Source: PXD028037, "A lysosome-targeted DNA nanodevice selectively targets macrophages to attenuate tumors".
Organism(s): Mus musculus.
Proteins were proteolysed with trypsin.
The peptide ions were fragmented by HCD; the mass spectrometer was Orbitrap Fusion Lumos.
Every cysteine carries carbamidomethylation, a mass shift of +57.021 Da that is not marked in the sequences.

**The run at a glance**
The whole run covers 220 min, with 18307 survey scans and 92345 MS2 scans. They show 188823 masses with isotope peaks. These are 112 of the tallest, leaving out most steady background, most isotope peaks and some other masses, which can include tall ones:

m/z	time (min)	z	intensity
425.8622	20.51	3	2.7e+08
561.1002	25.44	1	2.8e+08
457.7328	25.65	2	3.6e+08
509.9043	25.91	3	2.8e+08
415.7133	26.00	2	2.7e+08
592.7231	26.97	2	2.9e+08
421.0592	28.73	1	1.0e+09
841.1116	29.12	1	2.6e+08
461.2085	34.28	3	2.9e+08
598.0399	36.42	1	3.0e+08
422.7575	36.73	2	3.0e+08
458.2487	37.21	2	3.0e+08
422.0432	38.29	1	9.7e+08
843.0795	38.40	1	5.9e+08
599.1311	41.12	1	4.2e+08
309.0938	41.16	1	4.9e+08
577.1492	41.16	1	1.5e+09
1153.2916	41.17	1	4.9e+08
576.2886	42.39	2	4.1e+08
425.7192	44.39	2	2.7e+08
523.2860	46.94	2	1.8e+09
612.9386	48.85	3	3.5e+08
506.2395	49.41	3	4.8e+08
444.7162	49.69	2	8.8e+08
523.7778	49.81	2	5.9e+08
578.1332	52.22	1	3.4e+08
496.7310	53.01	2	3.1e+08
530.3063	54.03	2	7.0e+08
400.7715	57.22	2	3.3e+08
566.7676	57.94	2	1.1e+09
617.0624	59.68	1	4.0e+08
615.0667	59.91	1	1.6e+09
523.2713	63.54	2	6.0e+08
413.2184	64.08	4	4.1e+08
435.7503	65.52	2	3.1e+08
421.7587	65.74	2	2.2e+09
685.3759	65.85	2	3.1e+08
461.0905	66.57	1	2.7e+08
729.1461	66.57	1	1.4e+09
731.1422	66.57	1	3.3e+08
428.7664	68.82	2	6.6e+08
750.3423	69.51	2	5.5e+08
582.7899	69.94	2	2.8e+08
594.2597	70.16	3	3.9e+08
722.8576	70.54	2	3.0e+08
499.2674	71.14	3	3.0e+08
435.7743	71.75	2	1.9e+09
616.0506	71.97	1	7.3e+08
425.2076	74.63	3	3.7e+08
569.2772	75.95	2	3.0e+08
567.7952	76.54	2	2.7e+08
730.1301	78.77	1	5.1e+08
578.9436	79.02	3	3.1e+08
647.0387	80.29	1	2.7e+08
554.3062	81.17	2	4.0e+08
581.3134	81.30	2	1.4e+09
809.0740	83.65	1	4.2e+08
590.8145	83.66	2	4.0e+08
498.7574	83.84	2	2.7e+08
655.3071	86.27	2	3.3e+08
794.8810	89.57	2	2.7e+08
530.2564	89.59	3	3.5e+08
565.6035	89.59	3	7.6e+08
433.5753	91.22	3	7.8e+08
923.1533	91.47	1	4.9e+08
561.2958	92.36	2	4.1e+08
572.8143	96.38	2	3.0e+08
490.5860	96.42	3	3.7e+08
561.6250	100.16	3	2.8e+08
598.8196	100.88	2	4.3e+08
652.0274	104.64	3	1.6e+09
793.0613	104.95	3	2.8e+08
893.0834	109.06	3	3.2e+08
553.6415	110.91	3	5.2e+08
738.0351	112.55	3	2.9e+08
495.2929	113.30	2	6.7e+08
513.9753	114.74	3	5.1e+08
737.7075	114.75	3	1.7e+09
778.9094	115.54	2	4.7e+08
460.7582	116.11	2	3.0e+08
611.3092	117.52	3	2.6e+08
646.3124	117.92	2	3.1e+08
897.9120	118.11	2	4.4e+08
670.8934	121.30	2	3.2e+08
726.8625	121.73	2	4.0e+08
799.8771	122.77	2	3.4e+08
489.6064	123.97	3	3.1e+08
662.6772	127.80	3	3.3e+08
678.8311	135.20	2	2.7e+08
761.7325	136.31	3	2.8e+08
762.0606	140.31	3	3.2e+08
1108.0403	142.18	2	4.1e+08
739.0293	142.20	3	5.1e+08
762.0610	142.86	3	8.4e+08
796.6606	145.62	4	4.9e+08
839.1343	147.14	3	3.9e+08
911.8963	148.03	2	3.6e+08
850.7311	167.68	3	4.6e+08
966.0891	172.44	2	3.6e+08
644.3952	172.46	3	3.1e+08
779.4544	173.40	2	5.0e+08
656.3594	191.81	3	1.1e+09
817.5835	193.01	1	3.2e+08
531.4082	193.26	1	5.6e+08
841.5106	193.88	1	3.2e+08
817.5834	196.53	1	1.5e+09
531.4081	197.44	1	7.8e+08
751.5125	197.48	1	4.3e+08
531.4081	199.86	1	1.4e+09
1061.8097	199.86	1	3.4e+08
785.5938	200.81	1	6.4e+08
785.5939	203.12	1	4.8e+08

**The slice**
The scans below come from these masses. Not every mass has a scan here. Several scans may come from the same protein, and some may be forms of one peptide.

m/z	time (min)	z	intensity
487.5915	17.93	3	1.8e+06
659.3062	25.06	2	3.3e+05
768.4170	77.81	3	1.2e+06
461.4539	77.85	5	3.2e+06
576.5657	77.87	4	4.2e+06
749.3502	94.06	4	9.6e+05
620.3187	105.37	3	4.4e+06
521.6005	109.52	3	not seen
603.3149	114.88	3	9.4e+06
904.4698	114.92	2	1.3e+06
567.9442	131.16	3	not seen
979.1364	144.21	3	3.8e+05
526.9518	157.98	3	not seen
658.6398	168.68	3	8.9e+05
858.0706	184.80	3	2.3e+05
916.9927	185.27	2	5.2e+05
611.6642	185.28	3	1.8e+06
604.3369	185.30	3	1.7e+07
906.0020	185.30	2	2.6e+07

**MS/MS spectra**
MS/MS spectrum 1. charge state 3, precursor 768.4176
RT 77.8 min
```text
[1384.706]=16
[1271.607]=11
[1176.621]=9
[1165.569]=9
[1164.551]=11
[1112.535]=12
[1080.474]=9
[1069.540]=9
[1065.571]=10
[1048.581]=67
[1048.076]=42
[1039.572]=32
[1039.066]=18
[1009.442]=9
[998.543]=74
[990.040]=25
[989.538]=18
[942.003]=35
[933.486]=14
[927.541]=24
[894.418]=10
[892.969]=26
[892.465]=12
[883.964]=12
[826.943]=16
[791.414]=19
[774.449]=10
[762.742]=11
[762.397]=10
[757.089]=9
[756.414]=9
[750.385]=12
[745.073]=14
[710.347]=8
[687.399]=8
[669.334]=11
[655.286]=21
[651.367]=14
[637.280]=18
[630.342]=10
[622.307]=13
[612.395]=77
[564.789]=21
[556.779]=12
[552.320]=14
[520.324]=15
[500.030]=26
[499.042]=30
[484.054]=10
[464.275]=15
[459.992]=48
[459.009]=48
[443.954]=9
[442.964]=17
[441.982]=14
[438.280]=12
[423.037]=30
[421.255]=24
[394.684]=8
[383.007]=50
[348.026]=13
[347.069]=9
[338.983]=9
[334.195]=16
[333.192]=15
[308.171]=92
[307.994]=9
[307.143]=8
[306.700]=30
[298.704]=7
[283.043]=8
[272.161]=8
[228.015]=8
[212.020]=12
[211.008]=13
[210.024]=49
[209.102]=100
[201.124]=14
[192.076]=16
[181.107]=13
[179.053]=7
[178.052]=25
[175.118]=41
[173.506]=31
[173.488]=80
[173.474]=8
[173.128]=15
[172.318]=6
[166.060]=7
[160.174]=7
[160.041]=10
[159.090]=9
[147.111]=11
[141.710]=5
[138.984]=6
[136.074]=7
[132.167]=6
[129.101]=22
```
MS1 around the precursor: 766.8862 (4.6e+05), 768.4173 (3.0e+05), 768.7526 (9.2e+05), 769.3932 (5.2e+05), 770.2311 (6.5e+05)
Assigned peaks: 175.118 y1 | 181.107 a2 | 209.102 b2 | 306.700 y5(2+) | 308.171 b3 | 421.255 b4 | 438.280 internal PALR | 464.275 y8(2+) | 520.324 b5 | 612.395 y5 | 651.367 b6 | 762.742 precursor-NH3(3+) | 826.943 y15(2+) | 883.964 y16-NH3(2+) | 892.465 y16(2+) | 892.969 y16(2+) M+1 | 927.541 y8 | 933.486 y17-NH3(2+) | 942.003 y17(2+) | 989.538 y18-H2O(2+) | 990.040 y18-NH3(2+) | 998.543 y18(2+) | 1039.066 y19-H2O(2+) | 1039.572 y19-NH3(2+) | 1048.076 y19(2+) | 1048.581 y19(2+) M+1
Matches:
1) AHVIVMAATNRPN[Deamidated]SIDPALRR (confidence 80%)
2) AHVIVMAATN[Deamidated]RPNSIDPALRR (confidence 5%)
Source protein: Transitional endoplasmic reticulum ATPase (Vcp, Q01853)

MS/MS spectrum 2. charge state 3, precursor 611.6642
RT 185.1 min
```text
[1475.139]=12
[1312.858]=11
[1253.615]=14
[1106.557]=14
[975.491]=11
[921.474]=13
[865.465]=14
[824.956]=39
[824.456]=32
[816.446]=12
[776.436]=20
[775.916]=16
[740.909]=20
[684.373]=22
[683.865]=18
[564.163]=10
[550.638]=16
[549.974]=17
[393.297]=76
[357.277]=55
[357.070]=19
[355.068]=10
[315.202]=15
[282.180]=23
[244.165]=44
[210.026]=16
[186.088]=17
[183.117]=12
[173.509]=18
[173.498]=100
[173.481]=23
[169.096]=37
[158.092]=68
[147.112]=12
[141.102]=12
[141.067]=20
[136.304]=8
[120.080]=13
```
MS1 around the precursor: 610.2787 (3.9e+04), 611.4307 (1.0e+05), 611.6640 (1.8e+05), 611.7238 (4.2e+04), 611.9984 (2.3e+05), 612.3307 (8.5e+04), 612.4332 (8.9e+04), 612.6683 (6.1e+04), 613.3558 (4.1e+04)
Assigned peaks: 120.080 imm F | 147.112 y1 | 158.092 a2 | 186.088 b2 | 244.165 y2 | 282.180 internal PAI | 315.202 y3 | 549.974 y15(3+) | 683.865 y12(2+) | 684.373 y12(2+) M+1 | 775.916 y14(2+) | 824.456 y15(2+) | 824.956 y15(2+) M+1 | 975.491 y9-H2O | 1106.557 b10 | 1253.615 y11
Matches:
1) NAPAIIFIDELDAIAPK and a sodium ion in place of a proton (+21.982 Da), position not fixed by the fragments (confidence 90%)
Source protein: Transitional endoplasmic reticulum ATPase (Vcp, Q01853)

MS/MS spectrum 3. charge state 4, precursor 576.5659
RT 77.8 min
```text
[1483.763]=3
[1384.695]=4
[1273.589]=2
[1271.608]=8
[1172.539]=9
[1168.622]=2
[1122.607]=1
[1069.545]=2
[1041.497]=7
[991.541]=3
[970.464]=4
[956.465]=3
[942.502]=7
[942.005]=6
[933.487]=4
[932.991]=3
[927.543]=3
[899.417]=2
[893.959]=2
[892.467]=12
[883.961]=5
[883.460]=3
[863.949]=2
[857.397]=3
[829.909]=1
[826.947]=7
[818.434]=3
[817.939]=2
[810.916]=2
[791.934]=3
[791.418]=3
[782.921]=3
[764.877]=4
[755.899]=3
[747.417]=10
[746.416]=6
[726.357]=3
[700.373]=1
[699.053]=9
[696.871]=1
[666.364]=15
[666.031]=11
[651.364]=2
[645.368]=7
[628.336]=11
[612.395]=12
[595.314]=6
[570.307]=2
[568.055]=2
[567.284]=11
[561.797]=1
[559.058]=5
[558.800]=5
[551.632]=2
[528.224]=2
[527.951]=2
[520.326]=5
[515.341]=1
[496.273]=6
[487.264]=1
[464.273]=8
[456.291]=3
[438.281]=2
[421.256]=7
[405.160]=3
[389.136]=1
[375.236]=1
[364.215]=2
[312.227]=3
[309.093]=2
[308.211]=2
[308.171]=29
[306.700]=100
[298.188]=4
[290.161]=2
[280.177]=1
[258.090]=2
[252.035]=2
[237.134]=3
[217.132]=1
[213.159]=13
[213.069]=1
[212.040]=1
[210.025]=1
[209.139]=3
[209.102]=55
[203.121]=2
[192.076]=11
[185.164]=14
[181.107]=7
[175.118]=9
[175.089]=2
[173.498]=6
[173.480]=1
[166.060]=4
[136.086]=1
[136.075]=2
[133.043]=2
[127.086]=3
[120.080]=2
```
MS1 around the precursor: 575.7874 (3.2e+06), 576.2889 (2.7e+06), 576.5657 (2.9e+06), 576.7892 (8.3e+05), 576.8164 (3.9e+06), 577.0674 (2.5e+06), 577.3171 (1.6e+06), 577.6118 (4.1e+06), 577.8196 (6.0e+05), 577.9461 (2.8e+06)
Assigned peaks: 175.118 y1 | 181.107 a2 | 185.164 internal VI-CO | 209.102 b2 | 209.139 internal HV-CO | 213.159 internal VI | 237.134 internal HV | 280.177 a3 | 290.161 b3-H2O | 298.188 y5-NH3(2+) | 306.700 y5(2+) | 308.171 b3 | 312.227 internal VIV | 364.215 y6(2+) | 421.256 b4 | 438.281 internal PALR | 464.273 y8(2+) | 515.341 y4 | 520.326 b5 | 527.951 y14(3+) | 551.632 y15(3+) | 561.797 y10-NH3(2+) | 570.307 y10(2+) | 595.314 y16(3+) | 612.395 y5 | 628.336 y17(3+) | 651.364 b6 | 666.031 y18(3+) | 666.364 y18(3+) M+1 | 696.871 y12-NH3(2+) | 699.053 y19(3+) | 755.899 y13(2+) | 782.921 y14-NH3(2+) | 791.418 y14(2+) | 817.939 y15-H2O(2+) | 818.434 y15-NH3(2+) | 826.947 y15(2+) | 883.460 y16-H2O(2+) | 883.961 y16-NH3(2+) | 892.467 y16(2+) | 927.543 y8 | 932.991 y17-H2O(2+) | 933.487 y17-NH3(2+) | 942.005 y17(2+) | 942.502 y17(2+) M+1
Matches:
1) AHVIVMAATNRPN[Deamidated]SIDPALRR (confidence 90%)
2) AHVIVMAATN[Deamidated]RPNSIDPALRR (confidence 5%)
Source protein: Transitional endoplasmic reticulum ATPase (Vcp, Q01853)

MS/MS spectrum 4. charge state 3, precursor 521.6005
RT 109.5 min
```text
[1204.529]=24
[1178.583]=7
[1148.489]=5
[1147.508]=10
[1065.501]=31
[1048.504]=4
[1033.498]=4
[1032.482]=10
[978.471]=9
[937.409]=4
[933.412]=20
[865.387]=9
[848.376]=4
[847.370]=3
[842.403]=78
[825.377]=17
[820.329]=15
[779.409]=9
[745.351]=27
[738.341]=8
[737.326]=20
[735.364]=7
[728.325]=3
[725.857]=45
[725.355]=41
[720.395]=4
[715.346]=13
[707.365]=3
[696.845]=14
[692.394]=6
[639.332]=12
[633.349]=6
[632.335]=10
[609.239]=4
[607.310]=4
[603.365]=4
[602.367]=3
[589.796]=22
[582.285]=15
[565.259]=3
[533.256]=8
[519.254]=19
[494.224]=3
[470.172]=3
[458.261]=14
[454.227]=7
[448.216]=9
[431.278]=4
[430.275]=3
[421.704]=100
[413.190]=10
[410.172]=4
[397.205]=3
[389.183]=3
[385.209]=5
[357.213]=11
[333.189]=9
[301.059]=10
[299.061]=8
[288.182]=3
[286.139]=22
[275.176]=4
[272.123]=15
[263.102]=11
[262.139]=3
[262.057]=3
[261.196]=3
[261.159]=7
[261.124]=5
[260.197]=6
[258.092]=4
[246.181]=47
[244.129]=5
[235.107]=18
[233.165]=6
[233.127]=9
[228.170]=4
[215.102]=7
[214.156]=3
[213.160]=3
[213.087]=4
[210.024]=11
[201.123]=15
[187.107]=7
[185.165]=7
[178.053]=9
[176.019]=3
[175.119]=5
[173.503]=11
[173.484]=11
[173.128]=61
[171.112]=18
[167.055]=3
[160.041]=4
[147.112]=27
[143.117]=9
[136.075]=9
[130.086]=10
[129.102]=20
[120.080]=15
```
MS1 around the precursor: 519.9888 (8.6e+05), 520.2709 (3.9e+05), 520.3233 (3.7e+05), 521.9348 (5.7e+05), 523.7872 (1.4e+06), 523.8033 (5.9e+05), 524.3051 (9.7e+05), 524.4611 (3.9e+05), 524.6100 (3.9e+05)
Assigned peaks: 129.102 y1-H2O | 130.086 y1-NH3 | 143.117 a2 | 147.112 y1 | 171.112 b2 | 228.170 y2-H2O | 246.181 y2 | 272.123 internal GDV | 286.139 b3 | 357.213 a4 | 385.209 b4 | 533.256 y9(2+) | 589.796 y10(2+) | 639.332 y11(2+) | 696.845 y12(2+) | 725.355 y13(2+) | 725.857 y13(2+) M+1 | 737.326 y6 | 847.370 y7-H2O | 865.387 y7 | 978.471 y8 | 1065.501 y9 | 1178.583 y10
Matches:
1) LGDVISIQPCPDVK with a sodium ion in place of a proton (+21.982 Da); the site is not settled (confidence 90%)
Source protein: Transitional endoplasmic reticulum ATPase (Vcp, Q01853)

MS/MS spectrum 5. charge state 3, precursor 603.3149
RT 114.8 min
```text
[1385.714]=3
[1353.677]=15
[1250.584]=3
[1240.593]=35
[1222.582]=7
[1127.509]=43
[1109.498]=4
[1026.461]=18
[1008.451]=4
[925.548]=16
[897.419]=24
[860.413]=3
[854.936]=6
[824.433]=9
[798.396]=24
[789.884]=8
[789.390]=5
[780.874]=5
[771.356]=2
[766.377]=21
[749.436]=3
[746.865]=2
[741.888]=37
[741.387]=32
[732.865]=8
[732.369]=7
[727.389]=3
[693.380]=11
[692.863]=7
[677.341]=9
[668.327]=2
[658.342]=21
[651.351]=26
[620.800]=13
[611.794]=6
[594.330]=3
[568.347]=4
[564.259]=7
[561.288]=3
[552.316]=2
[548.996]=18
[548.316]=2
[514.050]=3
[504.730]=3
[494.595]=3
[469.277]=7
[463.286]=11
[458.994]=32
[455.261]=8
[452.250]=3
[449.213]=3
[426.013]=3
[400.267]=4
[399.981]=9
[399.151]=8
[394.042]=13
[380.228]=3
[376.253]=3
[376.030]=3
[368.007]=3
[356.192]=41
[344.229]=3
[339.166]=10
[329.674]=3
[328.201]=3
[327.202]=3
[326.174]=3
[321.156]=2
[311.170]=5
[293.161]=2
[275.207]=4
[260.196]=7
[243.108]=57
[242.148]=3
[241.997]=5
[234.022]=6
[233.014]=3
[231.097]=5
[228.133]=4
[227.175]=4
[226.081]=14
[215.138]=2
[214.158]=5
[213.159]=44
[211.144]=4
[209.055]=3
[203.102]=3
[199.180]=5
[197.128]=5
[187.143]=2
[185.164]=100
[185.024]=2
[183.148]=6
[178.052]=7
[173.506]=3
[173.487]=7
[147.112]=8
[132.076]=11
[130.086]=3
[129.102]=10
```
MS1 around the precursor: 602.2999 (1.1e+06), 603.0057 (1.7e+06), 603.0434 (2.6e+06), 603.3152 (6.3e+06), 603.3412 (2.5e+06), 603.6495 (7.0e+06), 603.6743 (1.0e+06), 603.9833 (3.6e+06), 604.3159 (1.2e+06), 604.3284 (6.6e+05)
Assigned peaks: 129.102 y1-H2O | 130.086 y1-NH3 | 147.112 y1 | 185.164 a2 | 187.143 internal LT-CO | 197.128 internal LT-H2O | 199.180 internal IL-CO | 203.102 internal TE-CO | 213.159 b2 | 214.158 internal QI-CO | 215.138 internal LT | 227.175 internal IL | 228.133 internal IN | 231.097 internal TE | 242.148 internal QI | 243.108 internal NQ | 275.207 y2 | 327.202 b3 | 356.192 internal INQ | 376.253 y3 | 449.213 y8(2+) | 455.261 b4 | 463.286 y4 | 469.277 internal INQI | 504.730 y9-H2O(2+) | 564.259 y10(2+) | 568.347 b5 | 594.330 y5 | 611.794 y11-H2O(2+) | 620.800 y11(2+) | 651.351 y6 | 677.341 y12(2+) | 732.369 y13-H2O(2+) | 732.865 y13-NH3(2+) | 766.377 y7 | 789.390 y14-H2O(2+) | 789.884 y14-NH3(2+) | 798.396 y14(2+) | 854.936 y15(2+) | 897.419 y8 | 1008.451 y9-H2O | 1026.461 y9 | 1109.498 y10-H2O | 1127.509 y10 | 1222.582 y11-H2O | 1240.593 y11 | 1353.677 y12
Matches:
1) VINQILTEMDGMSTKK (confidence 99%)
Source protein: Transitional endoplasmic reticulum ATPase (Vcp, Q01853)

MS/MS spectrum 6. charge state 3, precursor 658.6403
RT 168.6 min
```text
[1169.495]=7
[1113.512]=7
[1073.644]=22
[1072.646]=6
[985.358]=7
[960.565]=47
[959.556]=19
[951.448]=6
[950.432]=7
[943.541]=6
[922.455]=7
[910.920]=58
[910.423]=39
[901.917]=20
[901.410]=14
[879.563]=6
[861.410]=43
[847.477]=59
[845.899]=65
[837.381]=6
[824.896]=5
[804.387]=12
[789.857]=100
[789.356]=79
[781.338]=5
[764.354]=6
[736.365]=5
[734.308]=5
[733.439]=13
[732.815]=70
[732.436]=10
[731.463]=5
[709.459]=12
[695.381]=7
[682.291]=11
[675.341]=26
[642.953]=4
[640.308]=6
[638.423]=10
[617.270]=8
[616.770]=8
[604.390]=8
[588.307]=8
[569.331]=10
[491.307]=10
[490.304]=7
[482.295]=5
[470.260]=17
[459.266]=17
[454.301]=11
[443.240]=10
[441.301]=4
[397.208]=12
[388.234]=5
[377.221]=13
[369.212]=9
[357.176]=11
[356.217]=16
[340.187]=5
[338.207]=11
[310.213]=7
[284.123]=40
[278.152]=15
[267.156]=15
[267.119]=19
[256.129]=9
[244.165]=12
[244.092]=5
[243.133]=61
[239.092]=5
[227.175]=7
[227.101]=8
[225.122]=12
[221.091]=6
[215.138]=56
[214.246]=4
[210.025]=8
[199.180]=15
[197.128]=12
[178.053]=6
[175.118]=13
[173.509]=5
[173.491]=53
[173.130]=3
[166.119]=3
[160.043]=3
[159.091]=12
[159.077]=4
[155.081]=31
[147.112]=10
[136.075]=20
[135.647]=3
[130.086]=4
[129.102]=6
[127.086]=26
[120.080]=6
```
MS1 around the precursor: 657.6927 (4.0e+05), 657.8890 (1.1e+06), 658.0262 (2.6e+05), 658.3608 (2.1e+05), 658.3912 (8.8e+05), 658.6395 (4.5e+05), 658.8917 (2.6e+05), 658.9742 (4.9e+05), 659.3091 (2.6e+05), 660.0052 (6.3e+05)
Assigned peaks: -
Matches: none found

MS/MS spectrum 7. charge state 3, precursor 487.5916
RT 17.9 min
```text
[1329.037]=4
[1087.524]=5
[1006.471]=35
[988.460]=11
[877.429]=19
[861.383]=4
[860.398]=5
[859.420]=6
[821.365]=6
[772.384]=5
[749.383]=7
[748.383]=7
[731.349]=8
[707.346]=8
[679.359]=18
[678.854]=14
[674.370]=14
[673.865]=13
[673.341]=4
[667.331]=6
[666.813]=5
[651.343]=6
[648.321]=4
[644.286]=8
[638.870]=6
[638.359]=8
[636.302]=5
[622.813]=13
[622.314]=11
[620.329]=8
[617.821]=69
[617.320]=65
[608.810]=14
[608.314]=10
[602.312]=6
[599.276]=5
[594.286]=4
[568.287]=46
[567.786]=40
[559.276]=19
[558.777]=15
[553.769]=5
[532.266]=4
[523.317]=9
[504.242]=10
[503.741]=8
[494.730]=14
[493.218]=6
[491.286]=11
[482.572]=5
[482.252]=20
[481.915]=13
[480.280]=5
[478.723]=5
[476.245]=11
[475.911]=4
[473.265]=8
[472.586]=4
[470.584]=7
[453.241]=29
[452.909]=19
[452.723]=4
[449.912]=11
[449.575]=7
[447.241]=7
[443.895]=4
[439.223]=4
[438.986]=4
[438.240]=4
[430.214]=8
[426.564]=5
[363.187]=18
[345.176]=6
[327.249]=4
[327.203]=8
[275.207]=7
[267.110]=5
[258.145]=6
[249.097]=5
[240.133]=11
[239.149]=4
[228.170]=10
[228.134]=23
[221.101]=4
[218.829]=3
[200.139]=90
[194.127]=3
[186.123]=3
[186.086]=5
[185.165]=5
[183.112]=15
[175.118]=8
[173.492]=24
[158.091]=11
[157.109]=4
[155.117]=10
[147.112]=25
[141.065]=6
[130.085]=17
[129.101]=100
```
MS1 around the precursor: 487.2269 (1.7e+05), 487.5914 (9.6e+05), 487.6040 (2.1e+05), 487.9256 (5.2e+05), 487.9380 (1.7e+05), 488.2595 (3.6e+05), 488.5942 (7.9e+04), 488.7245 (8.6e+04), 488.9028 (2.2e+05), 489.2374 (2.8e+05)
Assigned peaks: 129.101 y1-H2O | 130.085 y1-NH3 | 147.112 y1 | 200.139 a2 | 228.134 b2 | 228.170 internal VK | 258.145 y2-H2O | 327.203 b3 | 345.176 y3-H2O | 363.187 y3 | 430.214 y7-H2O(2+) | 439.223 y7(2+) | 449.575 y11(3+) | 449.912 y11(3+) M+1 | 473.265 y4-H2O | 481.915 precursor-NH3(3+) | 482.252 precursor-NH3(3+) M+1 | 491.286 y4 | 494.730 y8-H2O(2+) | 503.741 y8(2+) | 504.242 y8(2+) M+1 | 558.777 y9-H2O(2+) | 559.276 y9-NH3(2+) | 567.786 y9(2+) | 568.287 y9(2+) M+1 | 602.312 y5-H2O | 608.314 y10-H2O(2+) | 608.810 y10-NH3(2+) | 617.320 y10(2+) | 617.821 y10(2+) M+1 | 620.329 y5 | 673.865 y11(2+) | 674.370 y11(2+) M+1 | 731.349 y6-NH3 | 748.383 y6 | 859.420 y7-H2O | 860.398 y7-NH3 | 877.429 y7 | 988.460 y8-H2O | 1006.471 y8
Matches:
1) NLVKEEQEKSEK (confidence 99%)
Source protein: ADP-ribosylation factor-binding protein GGA2 (Gga2, Q6P5E6)

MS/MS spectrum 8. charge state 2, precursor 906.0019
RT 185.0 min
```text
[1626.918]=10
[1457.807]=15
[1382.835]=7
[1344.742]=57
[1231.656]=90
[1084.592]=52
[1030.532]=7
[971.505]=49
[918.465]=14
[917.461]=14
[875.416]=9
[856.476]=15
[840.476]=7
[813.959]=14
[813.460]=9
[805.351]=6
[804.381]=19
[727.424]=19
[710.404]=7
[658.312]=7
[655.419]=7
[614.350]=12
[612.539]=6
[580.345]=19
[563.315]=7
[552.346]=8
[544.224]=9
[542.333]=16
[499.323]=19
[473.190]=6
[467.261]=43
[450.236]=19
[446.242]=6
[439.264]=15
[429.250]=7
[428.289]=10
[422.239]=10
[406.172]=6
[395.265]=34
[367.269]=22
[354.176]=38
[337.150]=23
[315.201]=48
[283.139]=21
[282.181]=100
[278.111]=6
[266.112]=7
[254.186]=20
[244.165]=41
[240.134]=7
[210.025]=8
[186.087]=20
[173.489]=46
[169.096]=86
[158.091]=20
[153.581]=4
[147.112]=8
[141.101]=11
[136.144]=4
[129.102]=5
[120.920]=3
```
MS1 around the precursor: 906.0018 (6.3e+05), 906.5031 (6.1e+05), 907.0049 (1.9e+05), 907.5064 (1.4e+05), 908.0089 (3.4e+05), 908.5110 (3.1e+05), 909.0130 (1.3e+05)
Relative to scan 2, the neutral mass is about 21.98 Da lighter. Recurring here: that scan's b2, y1, y2 and y3. Shifted by that mass, divided by the ion's charge: scan 2's y11 to 1231.656, y15(2+) to 813.460.
Assigned peaks: 129.102 y1-H2O | 141.101 internal AP-CO | 147.112 y1 | 158.091 a2 | 169.096 internal AP | 186.087 b2 | 240.134 internal APA | 244.165 y2 | 266.112 b3-NH3 | 282.181 internal PAI | 283.139 b3 | 315.201 y3 | 337.150 b4-NH3 | 354.176 b4 | 395.265 internal PAII | 428.289 y4 | 439.264 a5 | 450.236 b5-NH3 | 467.261 b5 | 473.190 internal DELD | 499.323 y5 | 542.333 internal PAIIF | 552.346 a6 | 563.315 b6-NH3 | 580.345 b6 | 614.350 y6 | 655.419 internal PAIIFI | 710.404 y7-NH3 | 813.460 y15(2+) | 813.959 y15(2+) M+1 | 840.476 y16-NH3(2+) | 856.476 y8 | 971.505 y9 | 1084.592 y10 | 1231.656 y11 | 1344.742 y12 | 1457.807 y13
Matches:
1) NAPAIIFIDELDAIAPK (confidence 99%)
Source protein: Transitional endoplasmic reticulum ATPase (Vcp, Q01853)

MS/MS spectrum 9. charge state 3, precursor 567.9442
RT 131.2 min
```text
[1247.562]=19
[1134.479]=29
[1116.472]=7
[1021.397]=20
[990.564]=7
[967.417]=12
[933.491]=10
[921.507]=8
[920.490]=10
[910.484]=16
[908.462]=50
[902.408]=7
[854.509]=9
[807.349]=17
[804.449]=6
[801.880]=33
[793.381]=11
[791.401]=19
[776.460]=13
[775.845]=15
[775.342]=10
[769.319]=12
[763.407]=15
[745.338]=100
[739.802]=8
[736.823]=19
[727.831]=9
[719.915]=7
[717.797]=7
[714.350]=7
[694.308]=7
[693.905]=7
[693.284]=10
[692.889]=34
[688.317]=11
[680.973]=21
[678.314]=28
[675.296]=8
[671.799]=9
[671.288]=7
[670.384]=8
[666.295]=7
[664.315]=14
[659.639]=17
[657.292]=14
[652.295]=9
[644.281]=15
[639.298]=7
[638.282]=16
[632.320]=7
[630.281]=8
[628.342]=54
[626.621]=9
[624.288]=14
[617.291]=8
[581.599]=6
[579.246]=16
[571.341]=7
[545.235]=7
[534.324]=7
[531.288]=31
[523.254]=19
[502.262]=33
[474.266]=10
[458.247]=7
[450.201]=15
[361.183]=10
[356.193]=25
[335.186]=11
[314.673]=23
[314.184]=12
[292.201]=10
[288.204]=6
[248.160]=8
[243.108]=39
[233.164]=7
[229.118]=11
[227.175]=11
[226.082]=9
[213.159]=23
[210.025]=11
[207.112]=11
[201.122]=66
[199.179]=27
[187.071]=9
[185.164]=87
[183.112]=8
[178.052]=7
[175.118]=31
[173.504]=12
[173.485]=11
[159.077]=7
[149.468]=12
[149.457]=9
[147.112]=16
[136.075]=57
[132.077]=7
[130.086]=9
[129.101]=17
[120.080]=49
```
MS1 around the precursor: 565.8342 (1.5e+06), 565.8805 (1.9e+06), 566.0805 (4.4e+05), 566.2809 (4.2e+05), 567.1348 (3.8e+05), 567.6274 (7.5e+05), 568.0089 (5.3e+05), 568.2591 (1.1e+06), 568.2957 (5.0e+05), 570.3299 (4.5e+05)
Compared with scan 5, this peptide measures about 106.11 Da lighter. The peaks in common include that scan's b2 and y1. Shifted by that mass, divided by the ion's charge: that scan's y10 to 1021.397 (y9 here), y11 to 1134.479 (y10 here), y12 to 1247.562 (y11 here), y12(2+) to 624.288 (y11(2+) here), y14(2+) to 745.338 (y13(2+) here).
Assigned peaks: 129.101 y1-H2O | 130.086 y1-NH3 | 147.112 y1 | 185.164 a2 | 213.159 b2 | 248.160 y2 | 335.186 y3 | 356.193 internal INQ | 523.254 y5 | 624.288 y11(2+) | 638.282 y6 | 688.317 y12(2+) | 736.823 y13-NH3(2+) | 745.338 y13(2+) | 769.319 y7 | 801.880 y14(2+) | 933.491 b8 | 1021.397 y9 | 1116.472 y10-H2O | 1134.479 y10 | 1247.562 y11
Matches:
1) VINQILTEMDGMSTK + a sodium ion in place of a proton (+21.982 Da) (site open) (confidence 90%)
Source protein: Transitional endoplasmic reticulum ATPase (Vcp, Q01853)

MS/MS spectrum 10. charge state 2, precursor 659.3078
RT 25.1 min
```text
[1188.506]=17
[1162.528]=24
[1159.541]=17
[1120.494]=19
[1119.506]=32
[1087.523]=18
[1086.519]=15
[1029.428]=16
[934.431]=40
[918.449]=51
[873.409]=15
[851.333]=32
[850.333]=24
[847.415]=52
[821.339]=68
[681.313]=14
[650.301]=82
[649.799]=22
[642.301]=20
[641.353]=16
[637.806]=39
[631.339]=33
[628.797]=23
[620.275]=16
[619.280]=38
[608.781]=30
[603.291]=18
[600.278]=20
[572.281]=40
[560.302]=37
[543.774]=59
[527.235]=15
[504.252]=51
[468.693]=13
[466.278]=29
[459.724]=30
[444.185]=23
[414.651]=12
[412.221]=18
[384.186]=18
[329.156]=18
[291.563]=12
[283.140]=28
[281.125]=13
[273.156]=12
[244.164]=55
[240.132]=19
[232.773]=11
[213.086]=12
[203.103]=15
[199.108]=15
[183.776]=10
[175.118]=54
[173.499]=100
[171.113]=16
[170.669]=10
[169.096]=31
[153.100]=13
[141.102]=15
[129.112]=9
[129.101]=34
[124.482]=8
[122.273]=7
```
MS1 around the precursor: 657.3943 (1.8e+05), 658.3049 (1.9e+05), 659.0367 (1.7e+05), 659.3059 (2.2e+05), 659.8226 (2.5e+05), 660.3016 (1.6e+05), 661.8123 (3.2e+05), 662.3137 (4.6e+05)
Assigned peaks: 129.112 imm R | 171.113 a2 | 199.108 b2 | 283.140 internal PGQ | 384.186 b4 | 504.252 y4 | 608.781 y11(2+) | 619.280 y5 | 650.301 precursor-H2O(2+) | 681.313 b7-H2O | 821.339 y7 | 934.431 y8 | 1119.506 y10
Matches:
1) TPGQLSDN[Deamidated]NSRQ (confidence 98%)
Source protein: Vacuolar protein sorting-associated protein 26B (Vps26b, Q8C0E2)

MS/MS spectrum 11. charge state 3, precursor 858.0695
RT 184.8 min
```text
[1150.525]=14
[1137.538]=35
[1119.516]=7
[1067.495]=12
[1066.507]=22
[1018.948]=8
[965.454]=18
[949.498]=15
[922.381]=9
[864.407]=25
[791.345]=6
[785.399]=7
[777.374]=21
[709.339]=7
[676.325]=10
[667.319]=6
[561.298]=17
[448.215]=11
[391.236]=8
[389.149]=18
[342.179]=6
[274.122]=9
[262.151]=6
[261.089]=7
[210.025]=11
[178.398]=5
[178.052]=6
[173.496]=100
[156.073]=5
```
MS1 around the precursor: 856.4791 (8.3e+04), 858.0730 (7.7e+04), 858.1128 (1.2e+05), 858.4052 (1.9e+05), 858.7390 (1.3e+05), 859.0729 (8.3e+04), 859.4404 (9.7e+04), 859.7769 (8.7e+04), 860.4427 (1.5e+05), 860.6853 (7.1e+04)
Assigned peaks: 261.089 b2 | 262.151 y2 | 389.149 b3 | 448.215 y4 | 561.298 y5 | 676.325 y6 | 777.374 y7 | 864.407 y8 | 922.381 b8 | 965.454 y9 | 1066.507 y10 | 1137.538 y11
Matches:
1) MEQMSLMALADTIATTSTDIGESR (confidence 99%)
Source protein: DmX-like protein 1 (Dmxl1, Q6PNC0)

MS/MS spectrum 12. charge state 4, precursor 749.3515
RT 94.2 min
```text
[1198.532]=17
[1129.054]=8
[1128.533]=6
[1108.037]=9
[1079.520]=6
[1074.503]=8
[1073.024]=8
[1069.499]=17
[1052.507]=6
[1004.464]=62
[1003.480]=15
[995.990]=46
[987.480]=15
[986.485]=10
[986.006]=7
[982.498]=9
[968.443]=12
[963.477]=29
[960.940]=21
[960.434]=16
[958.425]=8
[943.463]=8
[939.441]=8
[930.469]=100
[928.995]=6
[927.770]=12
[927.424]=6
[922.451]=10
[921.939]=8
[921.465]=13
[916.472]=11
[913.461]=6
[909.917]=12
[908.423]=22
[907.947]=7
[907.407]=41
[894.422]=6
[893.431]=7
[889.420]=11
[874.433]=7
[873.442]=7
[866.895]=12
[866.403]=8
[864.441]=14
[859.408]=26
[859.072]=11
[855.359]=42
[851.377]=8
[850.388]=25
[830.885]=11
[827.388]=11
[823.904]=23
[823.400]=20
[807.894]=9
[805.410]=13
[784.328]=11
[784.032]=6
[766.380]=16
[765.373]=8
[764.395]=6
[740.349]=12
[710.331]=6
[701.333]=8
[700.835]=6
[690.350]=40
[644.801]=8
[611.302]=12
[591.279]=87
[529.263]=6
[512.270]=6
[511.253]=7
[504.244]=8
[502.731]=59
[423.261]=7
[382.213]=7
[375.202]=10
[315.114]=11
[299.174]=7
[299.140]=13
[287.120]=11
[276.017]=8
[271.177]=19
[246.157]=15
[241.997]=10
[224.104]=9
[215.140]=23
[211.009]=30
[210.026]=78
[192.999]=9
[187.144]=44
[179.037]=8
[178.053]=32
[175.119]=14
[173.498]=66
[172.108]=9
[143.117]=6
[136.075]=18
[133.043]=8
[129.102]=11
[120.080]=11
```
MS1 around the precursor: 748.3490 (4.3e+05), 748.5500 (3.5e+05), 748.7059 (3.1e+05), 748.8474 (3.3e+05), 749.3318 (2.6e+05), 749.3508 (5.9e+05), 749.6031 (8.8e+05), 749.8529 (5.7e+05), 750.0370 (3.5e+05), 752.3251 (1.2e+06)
Assigned peaks: 133.043 imm C(cam) | 175.119 y1 | 187.144 a2 | 215.140 b2 | 246.157 y2 | 315.114 internal PGC | 375.202 y3 | 502.731 y9(2+) | 504.244 y4 | 511.253 b14(3+) | 591.279 y5 | 690.350 y6 | 740.349 b6 | 766.380 b14(2+) | 807.894 b15-H2O(2+) | 850.388 y7 | 851.377 y15(2+) | 864.441 b16-H2O(2+) | 873.442 b16(2+) | 894.422 y24(3+) | 907.407 y8 | 908.423 b8 | 921.465 b17-H2O(2+) | 921.939 b17-NH3(2+) | 927.424 y25(3+) | 930.469 b17(2+) | 987.480 b18-NH3(2+) | 995.990 b18(2+) | 1004.464 y9 | 1073.024 b20(2+) | 1079.520 y20(2+)
Matches:
1) TLVECHPAGINTHTTLNMPGCVSEEAR (confidence 99%)
Source protein: Ribosomal protein S6 kinase delta-1 (Rps6kc1, Q8BLK9)

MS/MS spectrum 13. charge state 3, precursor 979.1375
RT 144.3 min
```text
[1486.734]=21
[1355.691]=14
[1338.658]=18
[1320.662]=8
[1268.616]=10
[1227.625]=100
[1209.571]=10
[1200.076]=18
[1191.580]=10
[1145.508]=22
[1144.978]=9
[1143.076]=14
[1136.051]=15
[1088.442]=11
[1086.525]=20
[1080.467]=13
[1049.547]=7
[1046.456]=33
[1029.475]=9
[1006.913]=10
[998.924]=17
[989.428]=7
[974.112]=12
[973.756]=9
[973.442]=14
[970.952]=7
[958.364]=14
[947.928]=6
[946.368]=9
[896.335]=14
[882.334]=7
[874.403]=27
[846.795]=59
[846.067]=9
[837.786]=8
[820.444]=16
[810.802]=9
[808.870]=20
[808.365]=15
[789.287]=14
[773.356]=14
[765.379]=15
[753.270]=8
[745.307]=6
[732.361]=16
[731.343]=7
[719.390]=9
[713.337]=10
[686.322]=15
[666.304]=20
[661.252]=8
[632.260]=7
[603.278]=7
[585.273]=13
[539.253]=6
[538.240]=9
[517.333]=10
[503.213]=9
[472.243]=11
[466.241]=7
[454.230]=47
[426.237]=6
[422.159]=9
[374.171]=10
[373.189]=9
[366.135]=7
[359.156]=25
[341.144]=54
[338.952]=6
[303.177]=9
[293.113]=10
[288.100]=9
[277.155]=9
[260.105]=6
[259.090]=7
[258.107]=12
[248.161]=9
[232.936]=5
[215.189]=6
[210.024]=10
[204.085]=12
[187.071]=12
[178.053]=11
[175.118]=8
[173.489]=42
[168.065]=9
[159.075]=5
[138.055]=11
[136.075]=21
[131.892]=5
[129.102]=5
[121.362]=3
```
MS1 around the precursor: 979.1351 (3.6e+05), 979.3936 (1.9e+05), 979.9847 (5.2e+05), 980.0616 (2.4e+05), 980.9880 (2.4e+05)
Assigned peaks: 175.118 y1 | 260.105 a2 | 288.100 b2 | 303.177 y2 | 373.189 a3 | 538.240 b4 | 666.304 b5 | 731.343 y13(2+) | 732.361 y7 | 765.379 b6 | 808.365 y15(2+) | 808.870 y15(2+) M+1 | 973.442 precursor-NH3(3+) | 1029.475 y20(2+) | 1049.547 y10 | 1191.580 y11-H2O | 1209.571 y11 | 1320.662 b12
Matches:
1) [Acetyl]-MNLHQVLTGAVNPGDHCFAVGSVGEQR (confidence 90%)
Source protein: DmX-like protein 1 (Dmxl1, Q6PNC0)

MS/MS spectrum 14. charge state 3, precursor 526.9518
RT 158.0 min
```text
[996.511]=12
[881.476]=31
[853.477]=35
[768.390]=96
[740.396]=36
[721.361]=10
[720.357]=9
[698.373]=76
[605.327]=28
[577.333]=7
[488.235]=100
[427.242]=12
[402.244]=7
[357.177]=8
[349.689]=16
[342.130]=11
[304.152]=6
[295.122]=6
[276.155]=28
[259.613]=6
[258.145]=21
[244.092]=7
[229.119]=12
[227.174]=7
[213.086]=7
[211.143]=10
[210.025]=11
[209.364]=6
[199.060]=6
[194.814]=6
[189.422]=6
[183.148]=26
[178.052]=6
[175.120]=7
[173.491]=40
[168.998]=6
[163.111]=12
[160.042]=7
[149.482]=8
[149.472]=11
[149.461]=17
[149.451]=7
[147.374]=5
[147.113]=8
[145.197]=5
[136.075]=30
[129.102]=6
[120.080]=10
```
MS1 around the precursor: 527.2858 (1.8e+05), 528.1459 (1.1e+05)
Assigned peaks: -
Matches: not identified

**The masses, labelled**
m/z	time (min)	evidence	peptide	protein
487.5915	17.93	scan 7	NLVKEEQEKSEK	Gga2
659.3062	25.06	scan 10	TPGQLSDN[Deamidated]NSRQ	Vps26b
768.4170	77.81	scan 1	AHVIVMAATNRPN[Deamidated]SIDPALRR (site uncertain)	Vcp
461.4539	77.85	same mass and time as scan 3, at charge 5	AHVIVMAATNRPN[Deamidated]SIDPALRR (site uncertain)	Vcp
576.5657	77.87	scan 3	AHVIVMAATNRPN[Deamidated]SIDPALRR (site uncertain)	Vcp
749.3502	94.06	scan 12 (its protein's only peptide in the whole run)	TLVECHPAGINTHTTLNMPGCVSEEAR	Rps6kc1 (rests on one peptide)
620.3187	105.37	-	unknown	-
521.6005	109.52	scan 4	LGDVISIQPCPDVK + a sodium ion in place of a proton (+21.982 Da) (site open)	Vcp
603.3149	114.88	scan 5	VINQILTEMDGMSTKK	Vcp
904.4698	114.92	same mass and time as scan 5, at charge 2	VINQILTEMDGMSTKK	Vcp
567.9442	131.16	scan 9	VINQILTEMDGMSTK with a sodium ion in place of a proton (+21.982 Da); the site is not settled	Vcp
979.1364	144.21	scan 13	[Acetyl]-MNLHQVLTGAVNPGDHCFAVGSVGEQR	Dmxl1
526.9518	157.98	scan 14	unknown	-
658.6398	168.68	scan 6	unknown	-
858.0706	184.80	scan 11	MEQMSLMALADTIATTSTDIGESR	Dmxl1
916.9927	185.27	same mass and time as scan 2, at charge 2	NAPAIIFIDELDAIAPK with a sodium ion in place of a proton (+21.982 Da) (unlocalised)	Vcp
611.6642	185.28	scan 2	NAPAIIFIDELDAIAPK plus a sodium ion in place of a proton (+21.982 Da), site not determined	Vcp
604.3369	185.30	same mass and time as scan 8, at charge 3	NAPAIIFIDELDAIAPK	Vcp
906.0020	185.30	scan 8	NAPAIIFIDELDAIAPK	Vcp

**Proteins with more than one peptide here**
- Scans 1, 2, 3, 4, 5, 8 and 9: 5 peptides of Transitional endoplasmic reticulum ATPase (Vcp, Q01853). These scans cover residues 96-109, 296-312, 339-359 and 600-615 of its 806 residues.
- Scans 11 and 13: 2 peptides of DmX-like protein 1 (Dmxl1, Q6PNC0). These scans cover residues 1-27 and 1502-1525 of its 3013 residues.